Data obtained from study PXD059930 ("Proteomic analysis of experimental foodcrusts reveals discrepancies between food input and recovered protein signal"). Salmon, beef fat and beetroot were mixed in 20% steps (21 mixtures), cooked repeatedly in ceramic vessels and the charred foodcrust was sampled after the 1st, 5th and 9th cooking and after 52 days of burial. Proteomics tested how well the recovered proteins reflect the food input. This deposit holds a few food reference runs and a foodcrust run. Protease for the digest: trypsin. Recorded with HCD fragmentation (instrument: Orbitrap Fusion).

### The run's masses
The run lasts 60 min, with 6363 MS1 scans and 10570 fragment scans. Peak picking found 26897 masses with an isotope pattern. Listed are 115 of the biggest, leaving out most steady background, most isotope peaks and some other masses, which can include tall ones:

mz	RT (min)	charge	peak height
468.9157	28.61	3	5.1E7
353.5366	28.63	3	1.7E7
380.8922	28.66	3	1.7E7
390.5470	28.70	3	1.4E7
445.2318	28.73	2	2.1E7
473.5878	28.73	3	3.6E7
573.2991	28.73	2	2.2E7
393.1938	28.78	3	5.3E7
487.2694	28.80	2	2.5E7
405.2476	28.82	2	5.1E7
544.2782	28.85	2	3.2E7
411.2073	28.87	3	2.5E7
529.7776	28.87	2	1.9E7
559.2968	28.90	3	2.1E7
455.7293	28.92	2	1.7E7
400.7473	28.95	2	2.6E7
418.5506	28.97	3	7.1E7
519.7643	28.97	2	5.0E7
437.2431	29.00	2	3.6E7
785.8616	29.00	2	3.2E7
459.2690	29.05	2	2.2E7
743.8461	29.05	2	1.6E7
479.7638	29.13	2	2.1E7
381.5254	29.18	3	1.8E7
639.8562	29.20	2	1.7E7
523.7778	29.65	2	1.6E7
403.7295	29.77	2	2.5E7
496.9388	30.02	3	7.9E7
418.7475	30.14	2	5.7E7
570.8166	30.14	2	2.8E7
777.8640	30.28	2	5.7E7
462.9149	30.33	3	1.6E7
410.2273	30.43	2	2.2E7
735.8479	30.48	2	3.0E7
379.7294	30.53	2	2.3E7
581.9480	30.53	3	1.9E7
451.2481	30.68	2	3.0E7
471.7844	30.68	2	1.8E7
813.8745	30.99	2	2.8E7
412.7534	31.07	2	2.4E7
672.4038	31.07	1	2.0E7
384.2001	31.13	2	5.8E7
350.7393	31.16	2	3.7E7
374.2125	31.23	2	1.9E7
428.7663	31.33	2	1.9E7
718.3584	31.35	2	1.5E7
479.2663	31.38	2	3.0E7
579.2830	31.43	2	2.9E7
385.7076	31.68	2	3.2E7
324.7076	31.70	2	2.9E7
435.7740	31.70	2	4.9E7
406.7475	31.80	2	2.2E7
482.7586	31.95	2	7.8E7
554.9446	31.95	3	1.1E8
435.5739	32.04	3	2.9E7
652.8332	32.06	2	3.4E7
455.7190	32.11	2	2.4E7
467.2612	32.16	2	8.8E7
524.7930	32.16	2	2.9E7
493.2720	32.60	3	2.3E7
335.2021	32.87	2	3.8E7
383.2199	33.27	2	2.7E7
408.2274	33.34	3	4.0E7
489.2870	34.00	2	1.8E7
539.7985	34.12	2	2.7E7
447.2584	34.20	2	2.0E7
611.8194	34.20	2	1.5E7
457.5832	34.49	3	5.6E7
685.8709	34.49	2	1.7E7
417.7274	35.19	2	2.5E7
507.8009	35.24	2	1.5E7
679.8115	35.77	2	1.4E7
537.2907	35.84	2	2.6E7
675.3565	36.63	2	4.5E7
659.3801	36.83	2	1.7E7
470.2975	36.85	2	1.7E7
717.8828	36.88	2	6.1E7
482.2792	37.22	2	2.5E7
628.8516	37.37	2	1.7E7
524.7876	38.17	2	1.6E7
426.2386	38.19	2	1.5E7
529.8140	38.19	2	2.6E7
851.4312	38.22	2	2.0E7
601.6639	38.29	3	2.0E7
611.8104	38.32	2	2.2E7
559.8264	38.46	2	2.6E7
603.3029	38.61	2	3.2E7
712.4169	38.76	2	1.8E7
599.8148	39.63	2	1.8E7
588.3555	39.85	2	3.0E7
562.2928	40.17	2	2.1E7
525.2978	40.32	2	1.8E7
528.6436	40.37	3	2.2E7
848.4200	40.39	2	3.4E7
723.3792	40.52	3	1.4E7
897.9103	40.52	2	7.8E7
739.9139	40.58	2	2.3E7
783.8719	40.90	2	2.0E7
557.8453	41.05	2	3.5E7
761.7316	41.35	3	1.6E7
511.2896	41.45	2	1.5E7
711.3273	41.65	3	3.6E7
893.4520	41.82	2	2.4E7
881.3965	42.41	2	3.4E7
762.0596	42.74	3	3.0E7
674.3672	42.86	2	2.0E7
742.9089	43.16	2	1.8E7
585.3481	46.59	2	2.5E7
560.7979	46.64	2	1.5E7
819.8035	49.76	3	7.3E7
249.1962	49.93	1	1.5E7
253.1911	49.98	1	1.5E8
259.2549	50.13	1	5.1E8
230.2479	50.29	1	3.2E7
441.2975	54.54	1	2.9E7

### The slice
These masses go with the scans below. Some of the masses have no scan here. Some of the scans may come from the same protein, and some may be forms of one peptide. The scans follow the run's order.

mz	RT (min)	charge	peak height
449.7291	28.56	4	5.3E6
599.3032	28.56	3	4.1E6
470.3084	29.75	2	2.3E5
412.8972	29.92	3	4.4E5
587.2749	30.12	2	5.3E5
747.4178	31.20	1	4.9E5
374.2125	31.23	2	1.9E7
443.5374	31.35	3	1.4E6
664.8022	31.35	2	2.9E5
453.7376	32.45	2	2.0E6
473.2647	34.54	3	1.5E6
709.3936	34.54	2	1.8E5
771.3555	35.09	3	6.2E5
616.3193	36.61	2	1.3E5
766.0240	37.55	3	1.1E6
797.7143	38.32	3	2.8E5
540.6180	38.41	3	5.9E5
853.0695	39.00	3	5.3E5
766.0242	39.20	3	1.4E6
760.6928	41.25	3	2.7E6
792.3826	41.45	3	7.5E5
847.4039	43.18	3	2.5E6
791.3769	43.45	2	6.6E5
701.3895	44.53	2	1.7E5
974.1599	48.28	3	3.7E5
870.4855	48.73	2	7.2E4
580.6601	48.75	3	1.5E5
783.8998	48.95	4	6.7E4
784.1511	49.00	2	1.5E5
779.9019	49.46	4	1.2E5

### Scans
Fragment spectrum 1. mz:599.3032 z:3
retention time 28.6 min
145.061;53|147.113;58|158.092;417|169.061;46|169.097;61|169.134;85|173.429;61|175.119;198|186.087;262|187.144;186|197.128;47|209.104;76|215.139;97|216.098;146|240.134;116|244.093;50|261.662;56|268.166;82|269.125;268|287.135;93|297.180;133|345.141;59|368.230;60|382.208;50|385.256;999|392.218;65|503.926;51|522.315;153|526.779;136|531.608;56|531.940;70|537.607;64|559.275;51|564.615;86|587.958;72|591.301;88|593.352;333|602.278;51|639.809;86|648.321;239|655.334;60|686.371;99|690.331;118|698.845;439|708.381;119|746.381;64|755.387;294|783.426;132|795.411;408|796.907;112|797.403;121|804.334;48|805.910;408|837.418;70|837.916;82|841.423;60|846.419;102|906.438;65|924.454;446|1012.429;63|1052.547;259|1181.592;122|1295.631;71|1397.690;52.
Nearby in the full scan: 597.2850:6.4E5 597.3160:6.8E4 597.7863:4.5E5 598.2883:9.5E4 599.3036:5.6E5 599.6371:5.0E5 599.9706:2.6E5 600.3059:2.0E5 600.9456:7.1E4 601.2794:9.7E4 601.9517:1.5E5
Interpreted peaks: a2 158.092; b2-NH3 169.061; y1 175.119; b2 186.087; internal-TL-CO 187.144; internal-TL-H2O 197.128; internal-AH 209.104; internal-TL 215.139; internal-TN 216.098; internal-NE 244.093; y4 2+ 261.662; b3-H2O 269.125; b3 287.135; y5 2+ 297.180; internal-TNE 345.141; y3-NH3 368.230; b4-H2O 382.208; y3 385.256; y13 3+ 503.926; y4 522.315; y9 2+ 526.779; y14 3+ 537.607; y10 2+ 591.301; y5 593.352; b11 2+ 602.278; y11-NH3 2+ 639.809; y11 2+ 648.321; y12-NH3 2+ 690.331; y12 2+ 698.845; y6 708.381; y13-H2O 2+ 746.381; y13 2+ 755.387; y7 795.411; y14-H2O 2+ 796.907; y14-NH3 2+ 797.403; y14 2+ 805.910; y15 2+ 841.423; y8-H2O 906.438; y8 924.454; y9 1052.547; y10 1181.592; y11 1295.631
Hits:
- NATLTNEKESDAHPIR | secure, 99%

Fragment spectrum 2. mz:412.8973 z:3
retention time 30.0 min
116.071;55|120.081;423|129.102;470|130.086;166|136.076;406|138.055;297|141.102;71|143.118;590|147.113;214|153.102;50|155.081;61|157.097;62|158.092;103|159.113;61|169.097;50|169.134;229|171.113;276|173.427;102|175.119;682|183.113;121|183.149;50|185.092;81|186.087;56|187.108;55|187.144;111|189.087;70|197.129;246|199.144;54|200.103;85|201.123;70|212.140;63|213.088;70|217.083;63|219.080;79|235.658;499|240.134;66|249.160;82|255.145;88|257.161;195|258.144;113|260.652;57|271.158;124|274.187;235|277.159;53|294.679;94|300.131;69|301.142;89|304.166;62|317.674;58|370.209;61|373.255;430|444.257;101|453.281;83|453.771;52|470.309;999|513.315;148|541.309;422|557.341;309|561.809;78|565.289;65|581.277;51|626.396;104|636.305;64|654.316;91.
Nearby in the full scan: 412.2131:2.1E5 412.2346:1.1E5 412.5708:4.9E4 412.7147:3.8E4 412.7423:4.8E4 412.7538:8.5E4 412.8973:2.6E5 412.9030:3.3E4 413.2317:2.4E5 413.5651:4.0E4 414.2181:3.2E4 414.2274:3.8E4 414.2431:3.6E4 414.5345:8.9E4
Interpreted peaks: F immonium 120.081; b2-CH4SO 155.081; y1-NH3 158.092; y1 175.119; b2 219.080; y4 2+ 235.658; y2-NH3 257.161; y2 274.187; y3 373.255; y4-NH3 453.281; y4 470.309; y5 557.341; b5 581.277
Hits:
- AM(ox)KFSVSPVVR | secure, 99%

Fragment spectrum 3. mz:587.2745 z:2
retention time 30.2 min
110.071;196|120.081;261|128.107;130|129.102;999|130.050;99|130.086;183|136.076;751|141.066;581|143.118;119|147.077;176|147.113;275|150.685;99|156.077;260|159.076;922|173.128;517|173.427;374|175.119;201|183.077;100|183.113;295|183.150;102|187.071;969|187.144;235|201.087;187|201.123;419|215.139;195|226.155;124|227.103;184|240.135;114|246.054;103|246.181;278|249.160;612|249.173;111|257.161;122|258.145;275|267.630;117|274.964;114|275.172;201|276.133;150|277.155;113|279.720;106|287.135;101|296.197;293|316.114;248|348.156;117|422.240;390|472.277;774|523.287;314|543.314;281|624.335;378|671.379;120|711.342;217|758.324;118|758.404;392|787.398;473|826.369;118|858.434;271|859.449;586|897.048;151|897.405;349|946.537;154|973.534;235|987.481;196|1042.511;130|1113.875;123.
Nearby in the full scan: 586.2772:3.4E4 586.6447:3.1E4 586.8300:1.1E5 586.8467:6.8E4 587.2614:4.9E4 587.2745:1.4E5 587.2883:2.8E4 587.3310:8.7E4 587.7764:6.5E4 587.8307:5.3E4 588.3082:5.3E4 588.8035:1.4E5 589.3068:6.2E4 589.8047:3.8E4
Interpreted peaks: F immonium 120.081; y1-H2O 129.102; y1-NH3 130.086; Y immonium 136.076; y1 147.113; a2 159.076; b2 187.071; y2-H2O 257.161; y2-NH3 258.145; y2 275.172; b3 316.114; y3 422.240; y4 523.287; y5 624.335; y6 787.398; y7 858.434; y8 987.481
Hits:
- GEEAYTTFQK | secure, 99%

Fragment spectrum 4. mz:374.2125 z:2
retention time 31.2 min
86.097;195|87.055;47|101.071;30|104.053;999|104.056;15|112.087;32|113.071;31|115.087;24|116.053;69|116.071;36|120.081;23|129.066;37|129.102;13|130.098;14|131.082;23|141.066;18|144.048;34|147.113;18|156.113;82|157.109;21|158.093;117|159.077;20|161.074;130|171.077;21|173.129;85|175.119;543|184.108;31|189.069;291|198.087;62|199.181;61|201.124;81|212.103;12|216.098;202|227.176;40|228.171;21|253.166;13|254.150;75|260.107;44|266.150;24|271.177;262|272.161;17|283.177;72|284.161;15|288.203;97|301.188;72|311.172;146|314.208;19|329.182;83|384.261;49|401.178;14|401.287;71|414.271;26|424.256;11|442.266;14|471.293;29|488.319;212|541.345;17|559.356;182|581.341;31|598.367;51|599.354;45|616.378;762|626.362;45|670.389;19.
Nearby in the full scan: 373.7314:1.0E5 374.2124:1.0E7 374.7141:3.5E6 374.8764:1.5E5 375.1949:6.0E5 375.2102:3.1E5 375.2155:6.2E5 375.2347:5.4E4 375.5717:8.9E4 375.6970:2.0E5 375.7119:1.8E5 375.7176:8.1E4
Interpreted peaks: L/I immonium 86.097; internal-GA-CO 101.071; M immonium 104.053; R-NH3 immonium 112.087; internal-GA 129.066; internal-AS-CO 131.082; internal-AS-H2O 141.066; y1-H2O 157.109; y1-NH3 158.093; internal-AS 159.077; a2 161.074; internal-SL-CO 173.129; y1 175.119; b2 189.069; internal-GAS-H2O 198.087; internal-LL-CO 199.181; internal-SL 201.124; internal-GAS 216.098; internal-LL 227.176; internal-ASL-H2O 254.150; b3 260.107; y2-NH3 271.177; internal-ASL 272.161; y2 288.203; internal-SLL 314.208; internal-GASL 329.182; y3-NH3 384.261; y3 401.287; y4-NH3 471.293; y4 488.319; y5-H2O 541.345; y5 559.356; y6-H2O 598.367; y6-NH3 599.354; y6 616.378
Hits:
- MGASLLR | secure, 99%

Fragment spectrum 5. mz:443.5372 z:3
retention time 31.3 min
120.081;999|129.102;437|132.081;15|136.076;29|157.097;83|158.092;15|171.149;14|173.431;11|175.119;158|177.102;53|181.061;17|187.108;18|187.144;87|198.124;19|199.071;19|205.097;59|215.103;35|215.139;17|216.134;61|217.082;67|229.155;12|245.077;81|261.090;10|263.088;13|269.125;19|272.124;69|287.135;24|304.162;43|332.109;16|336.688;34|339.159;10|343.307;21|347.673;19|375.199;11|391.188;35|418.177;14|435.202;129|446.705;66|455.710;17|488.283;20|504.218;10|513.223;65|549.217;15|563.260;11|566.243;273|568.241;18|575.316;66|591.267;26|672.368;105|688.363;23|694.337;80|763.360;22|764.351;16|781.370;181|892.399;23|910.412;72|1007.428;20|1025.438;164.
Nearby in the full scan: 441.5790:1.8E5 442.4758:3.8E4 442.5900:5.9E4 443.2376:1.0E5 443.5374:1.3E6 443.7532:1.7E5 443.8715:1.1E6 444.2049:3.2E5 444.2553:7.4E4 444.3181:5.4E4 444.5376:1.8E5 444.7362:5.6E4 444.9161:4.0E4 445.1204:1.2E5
Interpreted peaks: F immonium 120.081; internal-GV-CO 129.102; internal-GV 157.097; y1-NH3 158.092; y1 175.119; a2 177.102; internal-VD-CO 187.108; internal-SK-H2O 198.124; internal-ES-H2O 199.071; b2 205.097; internal-VD 215.103; internal-SK 216.134; internal-ES 217.082; internal-DE 245.077; internal-ME 261.090; internal-MM 263.088; internal-GVD 272.124; y2-NH3 287.135; b3 304.162; internal-DES 332.109; y5-NH3 2+ 339.159; y5 2+ 347.673; y6 2+ 391.188; y3-NH3 418.177; y3 435.202; y7-H2O 2+ 446.705; y7 2+ 455.710; b9-H2O 2+ 504.218; b9 2+ 513.223; y4-NH3 549.217; y4 566.243; y10 2+ 591.267; y5 694.337; b7 763.360; y6 781.370; y7-H2O 892.399; y7 910.412; b9-H2O 1007.428; b9 1025.438
Hits:
- FGVDESKMMER | secure, 99%

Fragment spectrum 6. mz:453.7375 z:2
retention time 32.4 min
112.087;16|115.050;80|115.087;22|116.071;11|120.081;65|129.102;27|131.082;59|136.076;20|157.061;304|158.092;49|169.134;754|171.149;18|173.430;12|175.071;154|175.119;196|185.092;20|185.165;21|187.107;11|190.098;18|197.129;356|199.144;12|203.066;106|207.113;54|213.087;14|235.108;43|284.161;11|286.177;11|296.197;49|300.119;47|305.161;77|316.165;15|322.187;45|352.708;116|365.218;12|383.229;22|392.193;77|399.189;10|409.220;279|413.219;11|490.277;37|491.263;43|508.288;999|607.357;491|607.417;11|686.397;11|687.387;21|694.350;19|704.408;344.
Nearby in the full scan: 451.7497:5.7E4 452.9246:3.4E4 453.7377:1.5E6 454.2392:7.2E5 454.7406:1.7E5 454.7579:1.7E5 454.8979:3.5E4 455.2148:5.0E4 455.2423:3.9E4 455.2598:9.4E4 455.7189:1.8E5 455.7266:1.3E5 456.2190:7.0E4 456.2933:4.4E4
Interpreted peaks: R-NH3 immonium 112.087; F immonium 120.081; y1-NH3 158.092; internal-PV-CO 169.134; internal-VV-CO 171.149; a2 175.071; y1 175.119; internal-DP-CO 185.092; internal-VS 187.107; internal-PV 197.129; internal-VV 199.144; b2 203.066; internal-SF-CO 207.113; internal-DP 213.087; internal-SF 235.108; internal-VVS 286.177; internal-PVV 296.197; b3 300.119; y2-NH3 305.161; y2 322.187; y6 2+ 352.708; internal-PVVS 383.229; y3-NH3 392.193; b4 399.189; y3 409.220; y4-H2O 490.277; y4-NH3 491.263; y4 508.288; y5 607.357; y6-H2O 686.397; y6-NH3 687.387; y6 704.408
Hits:
- SDPVVSFR | secure, 99%

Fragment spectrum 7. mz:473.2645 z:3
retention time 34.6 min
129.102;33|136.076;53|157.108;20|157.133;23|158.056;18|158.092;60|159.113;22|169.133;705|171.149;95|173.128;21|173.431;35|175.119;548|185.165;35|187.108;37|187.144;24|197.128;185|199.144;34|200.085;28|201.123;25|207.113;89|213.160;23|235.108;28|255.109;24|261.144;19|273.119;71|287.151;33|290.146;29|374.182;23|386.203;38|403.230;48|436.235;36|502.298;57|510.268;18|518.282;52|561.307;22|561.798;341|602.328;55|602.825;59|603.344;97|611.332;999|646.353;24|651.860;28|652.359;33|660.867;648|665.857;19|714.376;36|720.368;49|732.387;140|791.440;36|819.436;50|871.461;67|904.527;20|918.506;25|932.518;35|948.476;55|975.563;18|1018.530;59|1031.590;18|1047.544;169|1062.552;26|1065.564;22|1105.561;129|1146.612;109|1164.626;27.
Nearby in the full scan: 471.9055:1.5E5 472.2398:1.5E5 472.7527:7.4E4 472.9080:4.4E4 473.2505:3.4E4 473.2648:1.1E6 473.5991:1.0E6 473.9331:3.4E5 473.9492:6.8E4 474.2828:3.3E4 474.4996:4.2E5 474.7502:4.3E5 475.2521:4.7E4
Interpreted peaks: y1-H2O 157.108; y1-NH3 158.092; internal-VS-CO 159.113; a2 169.133; internal-VV-CO 171.149; internal-TV-CO 173.128; y1 175.119; internal-VL-CO 185.165; internal-VS 187.108; b2 197.128; internal-VV 199.144; internal-TV 201.123; internal-SF-CO 207.113; internal-VL 213.160; internal-SF 235.108; y2-NH3 273.119; y2 290.146; y3-NH3 386.203; y3 403.230; y7-NH3 2+ 436.235; y4 502.298; y8 2+ 518.282; y9 2+ 561.798; y10-H2O 2+ 602.328; y10-NH3 2+ 602.825; y5 603.344; y10 2+ 611.332; y11-H2O 2+ 651.860; y11-NH3 2+ 652.359; y11 2+ 660.867; y6-H2O 714.376; y6 732.387; y7-NH3 871.461; y8-NH3 1018.530; y9-NH3 1105.561
Hits:
- PVVSFRETVLDR | secure, 99%

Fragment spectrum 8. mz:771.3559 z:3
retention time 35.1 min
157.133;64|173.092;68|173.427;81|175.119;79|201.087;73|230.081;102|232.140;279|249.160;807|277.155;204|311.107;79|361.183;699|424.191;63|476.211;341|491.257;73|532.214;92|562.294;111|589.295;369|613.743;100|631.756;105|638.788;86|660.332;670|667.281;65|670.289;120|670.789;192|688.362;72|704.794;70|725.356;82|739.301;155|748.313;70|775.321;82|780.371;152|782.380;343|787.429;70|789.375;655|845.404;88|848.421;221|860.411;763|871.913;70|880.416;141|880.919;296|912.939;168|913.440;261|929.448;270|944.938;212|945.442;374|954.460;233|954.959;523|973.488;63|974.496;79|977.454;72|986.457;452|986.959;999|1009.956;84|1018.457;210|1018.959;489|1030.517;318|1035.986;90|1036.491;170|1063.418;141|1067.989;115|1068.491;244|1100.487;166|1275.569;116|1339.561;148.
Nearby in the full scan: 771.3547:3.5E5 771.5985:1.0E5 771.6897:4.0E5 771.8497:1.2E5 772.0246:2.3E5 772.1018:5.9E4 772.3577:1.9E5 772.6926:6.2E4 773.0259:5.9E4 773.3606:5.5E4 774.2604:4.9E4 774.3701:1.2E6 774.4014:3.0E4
Interpreted peaks: internal-EA-CO 173.092; y1 175.119; internal-EA 201.087; y2 232.140; a2 249.160; b2 277.155; internal-YM(ox) 311.107; y3 361.183; b3 424.191; y4 476.211; y5 589.295; y6 660.332; b11 2+ 670.289; b11 2+ 13C 670.789; b6 780.371; y7 789.375; y16-CH4SO 2+ 848.421; y8 860.411; y16-NH3 2+ 871.913; y16 2+ 880.416; y16 2+ 13C 880.919; y17-CH4SO 2+ 912.939; y17-CH4SO 2+ 13C 913.440; y17 2+ 944.938; y17 2+ 13C 945.442; y9 973.488; y18-CH4SO 2+ 986.457; y18-CH4SO 2+ 13C 986.959; y18 2+ 1018.457; y18 2+ 13C 1018.959; y10 1030.517; b11-CH4SO 1275.569; b11 1339.561
Hits:
- LYM(ox)EARPM(ox)EEGLAEAIDEGR | secure, 99%

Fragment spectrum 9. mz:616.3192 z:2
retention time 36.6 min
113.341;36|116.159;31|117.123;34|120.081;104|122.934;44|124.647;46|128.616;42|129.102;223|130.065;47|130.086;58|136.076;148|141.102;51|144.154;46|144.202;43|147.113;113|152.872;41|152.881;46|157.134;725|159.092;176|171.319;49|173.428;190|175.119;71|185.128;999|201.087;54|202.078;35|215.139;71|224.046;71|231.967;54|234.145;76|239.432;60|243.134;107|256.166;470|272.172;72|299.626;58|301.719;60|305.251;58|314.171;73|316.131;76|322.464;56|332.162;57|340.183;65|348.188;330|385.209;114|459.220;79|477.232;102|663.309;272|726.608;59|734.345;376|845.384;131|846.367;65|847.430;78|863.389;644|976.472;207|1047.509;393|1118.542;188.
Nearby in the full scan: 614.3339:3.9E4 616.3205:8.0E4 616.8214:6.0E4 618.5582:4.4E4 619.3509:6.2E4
Interpreted peaks: y1-H2O 129.102; y1-NH3 130.086; y1 147.113; a2 157.134; W immonium 159.092; b2 185.128; internal-EA 201.087; internal-IE-CO 215.139; y2 234.145; internal-IE 243.134; b3 256.166; internal-AIE 314.171; internal-WE 316.131; y5 2+ 332.162; y3 348.188; internal-AAIE 385.209; y4-H2O 459.220; y4 477.232; y5 663.309; y6 734.345; y7-H2O 845.384; y7-NH3 846.367; y7 863.389; y8 976.472; y9 1047.509; y10 1118.542
Hits:
- IAAIEAWENSK | secure, 99%

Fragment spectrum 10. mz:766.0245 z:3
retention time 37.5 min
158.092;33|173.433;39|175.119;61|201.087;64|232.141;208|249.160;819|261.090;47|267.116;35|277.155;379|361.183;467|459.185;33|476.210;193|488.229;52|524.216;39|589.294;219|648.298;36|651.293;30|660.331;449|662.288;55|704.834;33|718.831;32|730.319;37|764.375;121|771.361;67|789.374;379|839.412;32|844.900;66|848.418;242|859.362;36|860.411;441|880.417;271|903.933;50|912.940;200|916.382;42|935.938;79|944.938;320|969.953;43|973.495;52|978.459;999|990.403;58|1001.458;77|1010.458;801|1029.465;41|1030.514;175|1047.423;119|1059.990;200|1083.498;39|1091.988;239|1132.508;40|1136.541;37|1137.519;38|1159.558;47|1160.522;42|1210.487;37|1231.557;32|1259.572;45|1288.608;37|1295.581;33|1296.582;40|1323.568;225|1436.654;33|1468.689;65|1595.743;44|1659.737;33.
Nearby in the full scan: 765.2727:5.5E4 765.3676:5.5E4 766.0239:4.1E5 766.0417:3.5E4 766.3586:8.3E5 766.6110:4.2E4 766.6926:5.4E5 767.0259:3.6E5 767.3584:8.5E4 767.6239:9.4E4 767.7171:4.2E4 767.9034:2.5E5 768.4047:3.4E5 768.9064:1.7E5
Relative to scan 8, this peptide measures about 15.99 Da lighter. Recurring here: that scan's y5, y6, y7, y8, y9, y10, y16 2+ and y17 2+. Moved by the same mass, divided by the ion's charge: that scan's b6 to 764.375, b11 to 1323.568, b11 2+ to 662.288, y18 2+ to 1010.458.
Interpreted peaks: y1-NH3 158.092; y1 175.119; internal-EA 201.087; y2 232.141; a2 249.160; internal-ME 261.090; b2 277.155; y3 361.183; y4-NH3 459.185; y4 476.210; internal-MEAR 488.229; y5 589.294; y6 660.331; b11 2+ 662.288; b12 2+ 718.831; b6 764.375; y7-H2O 771.361; y7 789.374; y15 2+ 844.900; y16-CH4SO 2+ 848.418; y8 860.411; y16 2+ 880.417; y17-CH4SO 2+ 912.940; y17-H2O 2+ 935.938; y17 2+ 944.938; y9 973.495; y18-CH4SO 2+ 978.459; y18-H2O 2+ 1001.458; y18 2+ 1010.458; y10 1030.514; y19-CH4SO 2+ 1059.990; y19 2+ 1091.988; y11 1159.558; b11-CH4SO 1259.572; y12 1288.608; a11 1295.581; a11 13C 1296.582; b11 1323.568; b12 1436.654; y14-CH4SO 1468.689
Hits:
- LYMEARPM(ox)EEGLAEAIDEGR | secure, 99%

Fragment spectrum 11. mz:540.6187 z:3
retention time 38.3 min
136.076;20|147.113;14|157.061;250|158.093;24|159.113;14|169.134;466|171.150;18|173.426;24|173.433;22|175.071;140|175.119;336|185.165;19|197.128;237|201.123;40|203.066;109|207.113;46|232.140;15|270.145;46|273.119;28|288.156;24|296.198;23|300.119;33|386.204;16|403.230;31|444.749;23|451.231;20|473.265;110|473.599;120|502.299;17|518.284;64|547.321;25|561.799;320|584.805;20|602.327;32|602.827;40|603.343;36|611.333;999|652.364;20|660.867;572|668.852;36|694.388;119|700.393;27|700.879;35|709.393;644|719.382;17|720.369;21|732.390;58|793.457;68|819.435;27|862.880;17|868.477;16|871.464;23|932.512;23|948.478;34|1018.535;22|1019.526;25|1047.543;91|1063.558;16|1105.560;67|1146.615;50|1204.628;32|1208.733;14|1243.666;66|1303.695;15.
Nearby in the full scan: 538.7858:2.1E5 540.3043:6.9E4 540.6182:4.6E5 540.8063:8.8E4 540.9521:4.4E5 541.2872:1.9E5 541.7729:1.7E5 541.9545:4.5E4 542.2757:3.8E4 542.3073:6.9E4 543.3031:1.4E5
Compared with scan 7, this peptide measures about 202.06 Da heavier. The peaks in common include scan 7's y3, y4, y5, y6, y8 2+, y9 2+, y10 2+ and y11 2+.
Interpreted peaks: y1-NH3 158.093; internal-PV-CO 169.134; a2 175.071; y1 175.119; internal-PV 197.128; internal-TV 201.123; b2 203.066; y2-NH3 273.119; internal-PVV 296.198; b3 300.119; y3-NH3 386.204; y3 403.230; y7 2+ 444.749; y12 3+ 473.265; y12 3+ 13C 473.599; y4 502.299; y8 2+ 518.284; y9 2+ 561.799; y10-H2O 2+ 602.327; y10-H2O 2+ 13C 602.827; y5 603.343; y10 2+ 611.333; y11 2+ 660.867; y12-H2O 2+ 700.393; y12-NH3 2+ 700.879; y12 2+ 709.393; y6 732.390; y7-NH3 871.464; y8-NH3 1018.535; y9-NH3 1105.560; y10-NH3 1204.628; y11-NH3 1303.695
Hits:
- SDPVVSFRETVLDR | secure, 99%

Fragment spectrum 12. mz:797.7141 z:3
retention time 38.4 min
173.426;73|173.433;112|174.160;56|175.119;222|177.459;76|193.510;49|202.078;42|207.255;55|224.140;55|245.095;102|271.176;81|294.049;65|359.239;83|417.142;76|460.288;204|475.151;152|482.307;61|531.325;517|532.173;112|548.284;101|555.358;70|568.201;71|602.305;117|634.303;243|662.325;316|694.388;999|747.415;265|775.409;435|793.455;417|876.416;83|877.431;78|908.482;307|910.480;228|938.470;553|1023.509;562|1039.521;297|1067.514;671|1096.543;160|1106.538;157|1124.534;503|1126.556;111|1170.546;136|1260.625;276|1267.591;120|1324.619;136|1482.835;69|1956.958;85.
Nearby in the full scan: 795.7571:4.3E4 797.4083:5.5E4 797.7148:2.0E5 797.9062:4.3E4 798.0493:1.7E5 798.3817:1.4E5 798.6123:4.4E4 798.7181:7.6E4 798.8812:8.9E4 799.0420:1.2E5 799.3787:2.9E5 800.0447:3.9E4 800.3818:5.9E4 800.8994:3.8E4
Interpreted peaks: y1 175.119; internal-PM(ox) 245.095; y2-NH3 271.176; y3 359.239; internal-GPM(ox)D 417.142; y4 460.288; internal-PM(ox)DD 475.151; y5 531.325; b4 548.284; y11-CH4SO 2+ 602.305; y11 2+ 634.303; b5 662.325; y6 694.388; a6 747.415; b6 775.409; y7 793.455; y8 908.482; a7 910.480; b7 938.470; y9 1023.509; a8 1039.521; b8 1067.514; a9 1096.543; b9 1124.534; y10 1170.546; y12-CH4SO 1260.625; y11 1267.591; y12 1324.619
Hits:
- YRVENLYEGPM(ox)DDVYATAIR | secure, 99%

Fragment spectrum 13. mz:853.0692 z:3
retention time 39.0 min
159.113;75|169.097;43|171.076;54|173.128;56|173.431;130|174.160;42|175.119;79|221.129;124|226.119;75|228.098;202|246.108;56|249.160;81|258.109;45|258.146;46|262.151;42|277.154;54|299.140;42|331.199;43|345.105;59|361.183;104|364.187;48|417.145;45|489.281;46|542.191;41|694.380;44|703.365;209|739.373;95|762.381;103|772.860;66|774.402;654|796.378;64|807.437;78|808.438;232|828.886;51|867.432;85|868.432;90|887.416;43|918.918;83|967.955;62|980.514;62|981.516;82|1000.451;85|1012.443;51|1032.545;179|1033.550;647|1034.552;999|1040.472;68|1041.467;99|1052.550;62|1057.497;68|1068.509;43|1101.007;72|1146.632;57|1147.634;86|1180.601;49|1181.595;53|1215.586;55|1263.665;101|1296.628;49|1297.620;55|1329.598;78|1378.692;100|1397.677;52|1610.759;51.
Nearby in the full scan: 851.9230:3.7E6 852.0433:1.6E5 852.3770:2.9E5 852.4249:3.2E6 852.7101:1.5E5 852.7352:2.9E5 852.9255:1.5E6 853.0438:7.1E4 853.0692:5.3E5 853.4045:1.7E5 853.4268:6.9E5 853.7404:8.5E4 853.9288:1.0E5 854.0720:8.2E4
Interpreted peaks: b2-H2O 171.076; y1 175.119; b3-H2O 228.098; b3 246.108; internal-GIS 258.146; y3 361.183; internal-SLY 364.187; y4 489.281; y6 739.373; y7 867.432; y7 13C 868.432; y8 980.514; y8 13C 981.516; y9-H2O 1033.550; y9-H2O 13C 1034.552; y10 1180.601; y10 13C 1181.595
Hits:
- STGISLYYQM(ox)TDEALQSYKGER via the M+1 peak | probable, 90%

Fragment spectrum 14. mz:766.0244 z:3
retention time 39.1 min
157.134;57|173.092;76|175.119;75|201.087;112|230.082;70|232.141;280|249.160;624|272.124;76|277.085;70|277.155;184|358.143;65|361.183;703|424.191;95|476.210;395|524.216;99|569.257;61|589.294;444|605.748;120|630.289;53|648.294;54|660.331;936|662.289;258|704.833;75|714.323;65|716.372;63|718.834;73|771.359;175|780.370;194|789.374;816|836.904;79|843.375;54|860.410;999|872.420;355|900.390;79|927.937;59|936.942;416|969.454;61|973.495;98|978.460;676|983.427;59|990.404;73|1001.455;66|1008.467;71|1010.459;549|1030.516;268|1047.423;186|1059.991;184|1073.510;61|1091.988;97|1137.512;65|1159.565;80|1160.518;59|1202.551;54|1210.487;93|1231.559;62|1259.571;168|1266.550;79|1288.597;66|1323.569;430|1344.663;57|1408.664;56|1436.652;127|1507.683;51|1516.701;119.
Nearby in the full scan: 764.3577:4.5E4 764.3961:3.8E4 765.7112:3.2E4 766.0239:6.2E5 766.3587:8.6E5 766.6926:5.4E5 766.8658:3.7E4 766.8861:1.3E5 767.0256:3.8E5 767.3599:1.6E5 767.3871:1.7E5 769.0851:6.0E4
The same precursor as scan 10, but 2 min later. A modification may sit on another residue here, which would move the fragments between the two sites. The peaks in common include scan 10's y7, y8, y9, y10, y11, y12, y18 2+ and y19 2+.
Interpreted peaks: internal-EA-CO 173.092; y1 175.119; internal-EA 201.087; y2 232.141; a2 249.160; internal-AEA 272.124; internal-M(ox)E 277.085; b2 277.155; internal-PME 358.143; y3 361.183; b3 424.191; y4 476.210; b9 2+ 569.257; y5 589.294; y6 660.331; b11 2+ 662.289; b6-CH4SO 716.372; b12 2+ 718.834; y7-H2O 771.359; b6 780.370; y7 789.374; y15 2+ 836.904; y8 860.410; y16 2+ 872.420; y17-H2O 2+ 927.937; y17 2+ 936.942; y9 973.495; y18-CH4SO 2+ 978.460; y18-H2O 2+ 1001.455; b8 1008.467; y18 2+ 1010.459; y10 1030.516; y19-CH4SO 2+ 1059.991; b9-CH4SO 1073.510; y19 2+ 1091.988; b9 1137.512; y11 1159.565; b10-CH4SO 1202.551; b11-CH4SO 1259.571; b10 1266.550; y12 1288.597; b11 1323.569; a12 1408.664; b12 1436.652; b13 1507.683; y14 1516.701
Hits:
- LYM(ox)EARPMEEGLAEAIDEGR | secure, 99%

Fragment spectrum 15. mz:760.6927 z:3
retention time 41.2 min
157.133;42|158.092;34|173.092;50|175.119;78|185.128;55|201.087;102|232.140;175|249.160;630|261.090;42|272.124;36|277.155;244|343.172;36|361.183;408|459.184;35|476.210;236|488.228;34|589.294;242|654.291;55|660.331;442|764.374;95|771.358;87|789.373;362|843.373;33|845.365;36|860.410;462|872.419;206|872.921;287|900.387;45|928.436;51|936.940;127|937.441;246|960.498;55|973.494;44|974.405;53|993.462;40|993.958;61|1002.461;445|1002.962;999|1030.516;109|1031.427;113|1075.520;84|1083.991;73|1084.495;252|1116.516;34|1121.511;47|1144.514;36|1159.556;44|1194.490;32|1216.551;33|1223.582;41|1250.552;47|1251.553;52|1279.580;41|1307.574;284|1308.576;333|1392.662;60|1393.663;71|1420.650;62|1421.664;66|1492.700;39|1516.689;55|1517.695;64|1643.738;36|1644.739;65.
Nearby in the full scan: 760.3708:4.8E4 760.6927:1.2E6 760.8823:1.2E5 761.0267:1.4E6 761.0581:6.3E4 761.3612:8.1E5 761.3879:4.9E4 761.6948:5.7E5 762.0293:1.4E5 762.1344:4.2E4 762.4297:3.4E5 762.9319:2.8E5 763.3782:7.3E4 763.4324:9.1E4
Relative to scan 14, this peptide measures about 16.00 Da lighter. Shared peaks include that scan's y7, y8, y9, y10, y11, y14, y16 2+ and y17 2+. Moved by the same mass, divided by the ion's charge: scan 14's b6 to 764.374, b9 to 1121.511, b10 to 1250.552, b11 to 1307.574, b11 2+ to 654.291.
Interpreted peaks: internal-LA-CO 157.133; y1-NH3 158.092; internal-EA-CO 173.092; y1 175.119; internal-LA 185.128; internal-EA 201.087; y2 232.140; a2 249.160; internal-ME 261.090; internal-AEA 272.124; b2 277.155; y3-H2O 343.172; y3 361.183; y4-NH3 459.184; y4 476.210; b8-NH3 2+ 488.228; y5 589.294; b11 2+ 654.291; y6 660.331; b6 764.374; y7-H2O 771.358; y7 789.373; y8 860.410; y16 2+ 872.419; y16 2+ 13C 872.921; y17-NH3 2+ 928.436; y17 2+ 936.940; y17 2+ 13C 937.441; y9 973.494; y18-H2O 2+ 993.462; y18-H2O 2+ 13C 993.958; y18 2+ 1002.461; y18 2+ 13C 1002.962; y10 1030.516; y19 2+ 1083.991; b9 1121.511; y11 1159.556; b10 1250.552; b10 13C 1251.553; a11 1279.580; b11 1307.574; b11 13C 1308.576; a12 1392.662; a12 13C 1393.663; b12 1420.650; b12 13C 1421.664; y14 1516.689; y14 13C 1517.695
Hits:
- LYMEARPMEEGLAEAIDEGR | secure, 99%

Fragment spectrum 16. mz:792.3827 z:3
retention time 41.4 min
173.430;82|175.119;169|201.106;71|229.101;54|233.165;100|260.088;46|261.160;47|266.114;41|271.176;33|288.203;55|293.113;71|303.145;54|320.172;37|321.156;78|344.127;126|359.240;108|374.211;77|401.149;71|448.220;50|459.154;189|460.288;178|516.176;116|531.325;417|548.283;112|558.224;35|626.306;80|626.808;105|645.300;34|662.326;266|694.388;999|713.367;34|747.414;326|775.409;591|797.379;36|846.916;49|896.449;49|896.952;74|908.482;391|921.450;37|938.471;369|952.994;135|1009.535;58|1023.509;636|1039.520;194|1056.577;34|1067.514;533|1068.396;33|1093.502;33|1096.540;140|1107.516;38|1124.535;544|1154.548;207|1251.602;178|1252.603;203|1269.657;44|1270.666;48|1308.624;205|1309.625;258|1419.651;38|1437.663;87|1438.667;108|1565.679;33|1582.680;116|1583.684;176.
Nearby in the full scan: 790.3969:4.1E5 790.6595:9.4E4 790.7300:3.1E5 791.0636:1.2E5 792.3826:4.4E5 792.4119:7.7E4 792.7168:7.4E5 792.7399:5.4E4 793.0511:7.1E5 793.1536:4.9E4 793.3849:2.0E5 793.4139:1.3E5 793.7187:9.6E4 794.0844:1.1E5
Against scan 12, the neutral mass is about 15.99 Da lighter. The peaks in common include scan 12's b9, y1, y3, y4, y5, y6, y8 and y9. Moved by the same mass, divided by the ion's charge: that scan's y10 to 1154.548, y11 to 1251.602, y11 2+ to 626.306, y12 to 1308.624.
Interpreted peaks: y1 175.119; internal-PM-CO 201.106; internal-PM 229.101; y2-NH3 271.176; y2 288.203; internal-YE 293.113; b2-NH3 303.145; b2 320.172; internal-PMD 344.127; y3 359.240; internal-GPMD 401.149; internal-PMDD 459.154; y4 460.288; y5 531.325; b4 548.283; internal-PMDDV 558.224; y11 2+ 626.306; y11 2+ 13C 626.808; b5-NH3 645.300; b5 662.326; y6 694.388; a6 747.414; b6 775.409; y8 908.482; b7-NH3 921.450; b7 938.471; y9 1023.509; a8 1039.520; b8 1067.514; a9 1096.540; b9-NH3 1107.516; b9 1124.535; y10 1154.548; y11 1251.602; y11 13C 1252.603; y12 1308.624; y12 13C 1309.625; y13-H2O 1419.651; y13 1437.663; y13 13C 1438.667; b13 1582.680; b13 13C 1583.684
Hits:
- YRVENLYEGPMDDVYATAIR | secure, 99%

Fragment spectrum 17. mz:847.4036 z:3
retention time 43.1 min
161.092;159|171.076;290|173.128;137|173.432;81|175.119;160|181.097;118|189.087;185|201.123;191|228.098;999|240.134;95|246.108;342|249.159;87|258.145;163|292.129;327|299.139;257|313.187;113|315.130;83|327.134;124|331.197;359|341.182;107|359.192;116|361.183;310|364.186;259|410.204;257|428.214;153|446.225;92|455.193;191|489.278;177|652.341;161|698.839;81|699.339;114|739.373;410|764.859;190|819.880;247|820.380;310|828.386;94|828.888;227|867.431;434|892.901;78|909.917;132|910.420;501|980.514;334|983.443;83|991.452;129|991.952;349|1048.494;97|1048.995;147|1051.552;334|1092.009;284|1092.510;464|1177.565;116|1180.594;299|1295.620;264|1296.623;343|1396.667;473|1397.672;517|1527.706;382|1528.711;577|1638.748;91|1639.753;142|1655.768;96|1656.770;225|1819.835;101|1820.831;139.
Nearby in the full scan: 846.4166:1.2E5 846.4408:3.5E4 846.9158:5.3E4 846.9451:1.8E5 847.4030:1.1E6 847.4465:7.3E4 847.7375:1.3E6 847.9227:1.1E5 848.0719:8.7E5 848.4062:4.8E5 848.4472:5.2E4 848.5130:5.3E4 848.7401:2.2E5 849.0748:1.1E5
Interpreted peaks: a2 161.092; b2-H2O 171.076; internal-IS-CO 173.128; y1 175.119; y3 2+ 181.097; b2 189.087; internal-IS 201.123; b3-H2O 228.098; internal-GIS-H2O 240.134; b3 246.108; internal-GIS 258.145; internal-YQ 292.129; internal-YY-CO 299.139; internal-ALQ 313.187; internal-YY 327.134; a4 331.197; b4-H2O 341.182; b4 359.192; y3 361.183; internal-SLY 364.186; b5-H2O 428.214; b5 446.225; internal-YYQ 455.193; y4 489.278; y5 652.341; y12 2+ 698.839; y12 2+ 13C 699.339; y6 739.373; y14-NH3 2+ 819.880; y14-NH3 2+ 13C 820.380; y14 2+ 828.386; y7 867.431; y15 2+ 909.917; y8 980.514; y16 2+ 991.452; y9 1051.552; y10 1180.594; y11 1295.620; y11 13C 1296.623; y12 1396.667; y12 13C 1397.672; y13 1527.706; y13 13C 1528.711; y14-NH3 1638.748; y14-NH3 13C 1639.753; y14 1655.768
Hits:
- STGISLYYQMTDEALQSYKGER | secure, 99%

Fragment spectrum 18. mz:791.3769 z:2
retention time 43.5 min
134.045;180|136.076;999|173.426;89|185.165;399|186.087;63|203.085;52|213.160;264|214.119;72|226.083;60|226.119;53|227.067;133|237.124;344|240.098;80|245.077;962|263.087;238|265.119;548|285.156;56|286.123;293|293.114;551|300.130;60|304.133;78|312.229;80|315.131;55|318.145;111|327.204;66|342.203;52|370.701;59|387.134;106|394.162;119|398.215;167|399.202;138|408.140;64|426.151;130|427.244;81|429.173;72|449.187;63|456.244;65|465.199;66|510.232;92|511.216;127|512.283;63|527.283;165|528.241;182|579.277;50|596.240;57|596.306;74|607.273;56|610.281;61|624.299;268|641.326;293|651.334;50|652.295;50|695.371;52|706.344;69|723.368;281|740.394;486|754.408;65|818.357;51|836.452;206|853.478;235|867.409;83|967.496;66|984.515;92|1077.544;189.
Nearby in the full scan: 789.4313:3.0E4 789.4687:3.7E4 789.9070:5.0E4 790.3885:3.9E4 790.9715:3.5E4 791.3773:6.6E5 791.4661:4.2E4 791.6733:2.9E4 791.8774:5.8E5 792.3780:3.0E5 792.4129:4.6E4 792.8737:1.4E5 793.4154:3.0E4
Interpreted peaks: y1 134.045; Y immonium 136.076; a2 185.165; internal-NA 186.087; internal-MA 203.085; b2 213.160; internal-NV 214.119; internal-TY-CO 237.124; y2-H2O 245.077; y2 263.087; internal-TY 265.119; internal-ANV 285.156; internal-MAT-H2O 286.123; internal-YE 293.114; internal-NAN 300.130; internal-MAT 304.133; internal-ENA 315.131; internal-NVI 327.204; b3 342.203; internal-TYE 394.162; y3-H2O 408.140; y3 426.151; internal-ENAN 429.173; b4 456.244; internal-ATYE 465.199; b5 527.283; b6-NH3 624.299; b6 641.326; b7-NH3 723.368; b7 740.394; b8-NH3 836.452; b8 853.478; b9-NH3 967.496; b9 984.515
Hits:
- VIENANVIMATYED | secure, 99%

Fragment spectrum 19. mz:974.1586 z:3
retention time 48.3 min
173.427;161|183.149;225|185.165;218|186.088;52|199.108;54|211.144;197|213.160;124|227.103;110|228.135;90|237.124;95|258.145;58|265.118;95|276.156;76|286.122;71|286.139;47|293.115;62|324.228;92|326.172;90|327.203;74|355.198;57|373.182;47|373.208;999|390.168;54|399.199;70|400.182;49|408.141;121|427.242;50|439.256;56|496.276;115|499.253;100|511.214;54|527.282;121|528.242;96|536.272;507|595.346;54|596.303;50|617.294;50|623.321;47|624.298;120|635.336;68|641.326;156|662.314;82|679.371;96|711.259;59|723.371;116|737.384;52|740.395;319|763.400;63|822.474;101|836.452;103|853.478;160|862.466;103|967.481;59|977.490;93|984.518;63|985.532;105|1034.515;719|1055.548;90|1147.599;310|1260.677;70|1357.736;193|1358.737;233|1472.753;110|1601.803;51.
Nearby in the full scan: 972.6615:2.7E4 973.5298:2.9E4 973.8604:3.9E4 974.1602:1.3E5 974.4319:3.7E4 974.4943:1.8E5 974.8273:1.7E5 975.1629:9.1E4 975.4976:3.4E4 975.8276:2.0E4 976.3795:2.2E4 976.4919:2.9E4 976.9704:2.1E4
Relative to scan 18, this peptide measures about 1338.71 Da heavier. Recurring here: scan 18's b2, b5, b6, b7, b8 and b9. Moved by the same mass: scan 18's y1 to 1472.753 (y13 here), y2 to 1601.803 (y14 here).
Interpreted peaks: internal-PL-CO 183.149; a2 185.165; internal-NA 186.088; internal-PE-CO 199.108; internal-PL 211.144; b2 213.160; internal-PE 227.103; internal-VQ 228.135; internal-TY-CO 237.124; y2-H2O 258.145; internal-TY 265.118; y2 276.156; internal-LGD 286.139; internal-YE 293.115; internal-PLL 324.228; internal-DPL 326.172; internal-NVI 327.203; y3-H2O 355.198; y3 373.208; internal-YPE 390.168; internal-NANV 399.199; internal-GDVQ 400.182; internal-YED 408.141; internal-DPLL 439.256; internal-PLLGD 496.276; b5 527.282; y4 536.272; internal-PLLGDV 595.346; b6-NH3 624.298; y5 635.336; b6 641.326; y12 2+ 679.371; b7-NH3 723.371; b7 740.395; y6 763.400; b8-NH3 836.452; b8 853.478; y7 862.466; y8 977.490; b9 984.518; y9 1034.515; b10 1055.548; y10 1147.599; y11 1260.677; y12 1357.736; y12 13C 1358.737; y13 1472.753; y14 1601.803
Hits:
- VIENANVIMATYEDPLLGDVQVYPEK | secure, 99%

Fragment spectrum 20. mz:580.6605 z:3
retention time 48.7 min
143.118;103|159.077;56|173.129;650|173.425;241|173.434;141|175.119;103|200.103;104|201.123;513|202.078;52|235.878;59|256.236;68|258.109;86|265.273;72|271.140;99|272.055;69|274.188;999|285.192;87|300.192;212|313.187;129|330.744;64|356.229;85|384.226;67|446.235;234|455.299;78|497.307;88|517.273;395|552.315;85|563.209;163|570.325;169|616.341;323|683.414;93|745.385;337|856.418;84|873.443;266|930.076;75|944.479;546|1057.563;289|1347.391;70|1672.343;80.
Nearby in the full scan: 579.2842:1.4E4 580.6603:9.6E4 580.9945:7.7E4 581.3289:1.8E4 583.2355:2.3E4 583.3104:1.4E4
Interpreted peaks: a2 173.129; y1 175.119; internal-AQ 200.103; b2 201.123; internal-QE 258.109; internal-AAAG 271.140; y2 274.188; b3 300.192; internal-IAQ 313.187; y4 446.235; y5 517.273; b7-H2O 552.315; b7 570.325; y6 616.341; b8 683.414; y7 745.385; y8-NH3 856.418; y8 873.443; y9 944.479; y10 1057.563
Hits:
- SLVAAAGIIAQEVAGDVR | secure, 99%

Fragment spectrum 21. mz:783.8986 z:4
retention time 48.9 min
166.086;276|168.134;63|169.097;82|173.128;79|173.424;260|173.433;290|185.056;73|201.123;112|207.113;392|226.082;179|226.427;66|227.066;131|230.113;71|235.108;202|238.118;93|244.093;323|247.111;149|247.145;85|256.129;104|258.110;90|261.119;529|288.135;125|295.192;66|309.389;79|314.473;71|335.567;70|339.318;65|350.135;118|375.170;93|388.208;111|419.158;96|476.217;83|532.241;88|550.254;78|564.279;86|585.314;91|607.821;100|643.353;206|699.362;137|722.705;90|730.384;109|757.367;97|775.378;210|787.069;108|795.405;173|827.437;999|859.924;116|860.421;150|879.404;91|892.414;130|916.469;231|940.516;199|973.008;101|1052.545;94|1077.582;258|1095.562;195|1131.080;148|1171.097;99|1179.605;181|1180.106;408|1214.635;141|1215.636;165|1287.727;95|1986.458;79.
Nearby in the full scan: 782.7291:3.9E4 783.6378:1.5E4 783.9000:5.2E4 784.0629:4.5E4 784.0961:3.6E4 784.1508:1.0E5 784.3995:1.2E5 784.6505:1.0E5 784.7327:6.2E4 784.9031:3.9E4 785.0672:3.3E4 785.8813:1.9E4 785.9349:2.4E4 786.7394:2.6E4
Interpreted peaks: internal-PAS-H2O 238.118; b2 247.111; internal-PAS 256.129; b3 375.170; internal-IHH 388.208; b4 476.217; y11 2+ 607.821; y6 643.353; y7 730.384; b6-H2O 757.367; b6 775.378; y14 2+ 795.405; y8 827.437; y15 2+ 859.924; y15 2+ 13C 860.421; y16 2+ 916.469; y9 940.516; y17 2+ 973.008; y10 1077.582; y20 2+ 1095.562; y21 2+ 1131.080; y22-NH3 2+ 1171.097; y22 2+ 1179.605; y22 2+ 13C 1180.106; y11 1214.635; y11 13C 1215.636
Hits:
- VM(ox)QTWLPASSALLEMMIHHLPSPATAQR | secure, 99%

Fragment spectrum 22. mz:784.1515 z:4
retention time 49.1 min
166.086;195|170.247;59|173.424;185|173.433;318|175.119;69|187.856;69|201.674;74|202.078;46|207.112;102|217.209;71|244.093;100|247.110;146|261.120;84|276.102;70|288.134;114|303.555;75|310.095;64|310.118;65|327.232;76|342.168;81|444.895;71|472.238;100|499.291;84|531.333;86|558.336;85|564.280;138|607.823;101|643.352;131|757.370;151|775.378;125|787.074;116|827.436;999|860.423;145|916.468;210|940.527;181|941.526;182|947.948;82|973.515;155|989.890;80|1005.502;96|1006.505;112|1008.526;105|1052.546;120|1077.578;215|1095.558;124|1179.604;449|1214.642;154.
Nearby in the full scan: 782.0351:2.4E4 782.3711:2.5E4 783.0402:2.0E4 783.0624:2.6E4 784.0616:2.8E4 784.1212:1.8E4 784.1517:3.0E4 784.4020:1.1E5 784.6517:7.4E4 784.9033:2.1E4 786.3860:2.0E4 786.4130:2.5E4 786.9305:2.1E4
Interpreted peaks: y1 175.119; b2 247.110; internal-M(ox)Q 276.102; internal-TW 288.134; y11 2+ 607.823; y6 643.352; b6-H2O 757.370; b6 775.378; y8 827.436; y16 2+ 916.468; y9 940.527; y9 13C 941.526; y18 2+ 1008.526; y10 1077.578; y20 2+ 1095.558; y22 2+ 1179.604; y11 1214.642
Hits:
- VM(ox)QTWLPASSALLEMMIHHLPSPATAQR via the M+1 peak | probable, 90%

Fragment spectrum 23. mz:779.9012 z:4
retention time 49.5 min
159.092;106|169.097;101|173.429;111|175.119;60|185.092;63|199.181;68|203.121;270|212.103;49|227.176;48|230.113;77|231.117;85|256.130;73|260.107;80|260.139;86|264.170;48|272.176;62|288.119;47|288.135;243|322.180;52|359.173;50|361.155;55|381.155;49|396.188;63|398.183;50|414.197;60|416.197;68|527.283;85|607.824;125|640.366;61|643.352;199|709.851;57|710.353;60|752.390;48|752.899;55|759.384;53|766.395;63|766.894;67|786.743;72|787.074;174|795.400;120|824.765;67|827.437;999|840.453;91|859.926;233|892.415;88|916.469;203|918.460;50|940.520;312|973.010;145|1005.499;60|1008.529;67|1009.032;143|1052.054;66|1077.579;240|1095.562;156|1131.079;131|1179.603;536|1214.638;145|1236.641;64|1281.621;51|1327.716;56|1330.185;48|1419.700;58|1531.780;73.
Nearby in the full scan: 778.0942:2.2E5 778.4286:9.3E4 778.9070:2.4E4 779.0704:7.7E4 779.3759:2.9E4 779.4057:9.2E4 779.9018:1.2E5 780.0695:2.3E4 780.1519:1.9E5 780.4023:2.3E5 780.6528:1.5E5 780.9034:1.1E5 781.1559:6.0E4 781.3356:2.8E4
Against scan 21, this peptide measures about 15.99 Da lighter. The peaks in common include scan 21's y11 2+, y14 2+, y15 2+, y16 2+, y17 2+, y20 2+, y21 2+ and y22 2+. Shifted by that mass: scan 21's b2 to 231.117, b3 to 359.173, b6 to 759.384.
Interpreted peaks: W immonium 159.092; internal-PA 169.097; y1 175.119; internal-PS 185.092; internal-LL-CO 199.181; a2 203.121; internal-QT-H2O 212.103; internal-LL 227.176; internal-QT 230.113; b2 231.117; internal-PAS 256.130; internal-MQ 260.107; internal-TW-CO 260.139; internal-TW 288.135; y6 2+ 322.180; b3 359.173; internal-MQT 361.155; internal-PASSA 414.197; internal-PASSAL 527.283; y11 2+ 607.824; y6 643.352; b6 759.384; y22 3+ 786.743; y22 3+ 13C 787.074; y14 2+ 795.400; y8 827.437; y15 2+ 859.926; y16 2+ 916.469; y9 940.520; y17 2+ 973.010; y18 2+ 1008.529; y18 2+ 13C 1009.032; y19 2+ 1052.054; y10 1077.579; y20 2+ 1095.562; y21 2+ 1131.079; y22 2+ 1179.603; y11 1214.638; y12 1327.716
Hits:
- VMQTWLPASSALLEMMIHHLPSPATAQR | secure, 99%

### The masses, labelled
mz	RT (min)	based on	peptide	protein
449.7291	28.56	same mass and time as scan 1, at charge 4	NATLTNEKESDAHPIR	Elongation factor 2 (O23755)
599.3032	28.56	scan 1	NATLTNEKESDAHPIR	Elongation factor 2 (O23755)
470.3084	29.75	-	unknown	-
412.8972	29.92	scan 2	AM(ox)KFSVSPVVR	Elongation factor 2 (O23755)
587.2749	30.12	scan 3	GEEAYTTFQK	Elongation factor 2 (O23755)
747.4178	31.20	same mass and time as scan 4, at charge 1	MGASLLR	-
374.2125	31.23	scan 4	MGASLLR	-
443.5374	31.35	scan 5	FGVDESKMMER	Elongation factor 2 (O23755)
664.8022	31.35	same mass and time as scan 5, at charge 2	FGVDESKMMER	Elongation factor 2 (O23755)
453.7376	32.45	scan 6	SDPVVSFR	Elongation factor 2 (O23755)
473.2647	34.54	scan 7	PVVSFRETVLDR	Elongation factor 2 (O23755)
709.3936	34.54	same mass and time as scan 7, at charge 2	PVVSFRETVLDR	Elongation factor 2 (O23755)
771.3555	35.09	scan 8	LYM(ox)EARPM(ox)EEGLAEAIDEGR	Elongation factor 2 (O23755)
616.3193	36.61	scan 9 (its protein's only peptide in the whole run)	IAAIEAWENSK	Remorin C-terminal domain-containing protein (A0A0J8B2R5) (rests on one peptide)
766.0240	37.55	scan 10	LYMEARPM(ox)EEGLAEAIDEGR	Elongation factor 2 (O23755)
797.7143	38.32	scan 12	YRVENLYEGPM(ox)DDVYATAIR	Elongation factor 2 (O23755)
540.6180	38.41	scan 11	SDPVVSFRETVLDR	Elongation factor 2 (O23755)
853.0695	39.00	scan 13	STGISLYYQM(ox)TDEALQSYKGER via the M+1 peak	Elongation factor 2 (O23755)
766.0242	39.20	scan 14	LYM(ox)EARPMEEGLAEAIDEGR	Elongation factor 2 (O23755)
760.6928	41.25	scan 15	LYMEARPMEEGLAEAIDEGR	Elongation factor 2 (O23755)
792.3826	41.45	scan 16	YRVENLYEGPMDDVYATAIR	Elongation factor 2 (O23755)
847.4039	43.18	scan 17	STGISLYYQMTDEALQSYKGER	Elongation factor 2 (O23755)
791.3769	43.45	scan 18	VIENANVIMATYED	Elongation factor 2 (O23755)
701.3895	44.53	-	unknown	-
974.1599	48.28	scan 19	VIENANVIMATYEDPLLGDVQVYPEK	Elongation factor 2 (O23755)
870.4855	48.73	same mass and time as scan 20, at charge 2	SLVAAAGIIAQEVAGDVR	Elongation factor 2 (O23755)
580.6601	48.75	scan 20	SLVAAAGIIAQEVAGDVR	Elongation factor 2 (O23755)
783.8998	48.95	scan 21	VM(ox)QTWLPASSALLEMMIHHLPSPATAQR	Elongation factor 2 (O23755)
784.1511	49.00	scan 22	VM(ox)QTWLPASSALLEMMIHHLPSPATAQR via the M+1 peak	Elongation factor 2 (O23755)
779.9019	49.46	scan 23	VMQTWLPASSALLEMMIHHLPSPATAQR	Elongation factor 2 (O23755)

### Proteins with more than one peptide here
- Scans 1, 2, 3, 5, 6, 7, 8, 10, 11, 12, 13, 14, 15, 16, 17, 18, 19, 20, 21, 22 and 23: 14 peptides of Elongation factor 2 (O23755). These scans cover residues 38-55, 72-93, 171-206, 233-243, 321-368, 464-490, 558-571 and 587-606 of its 843 residues.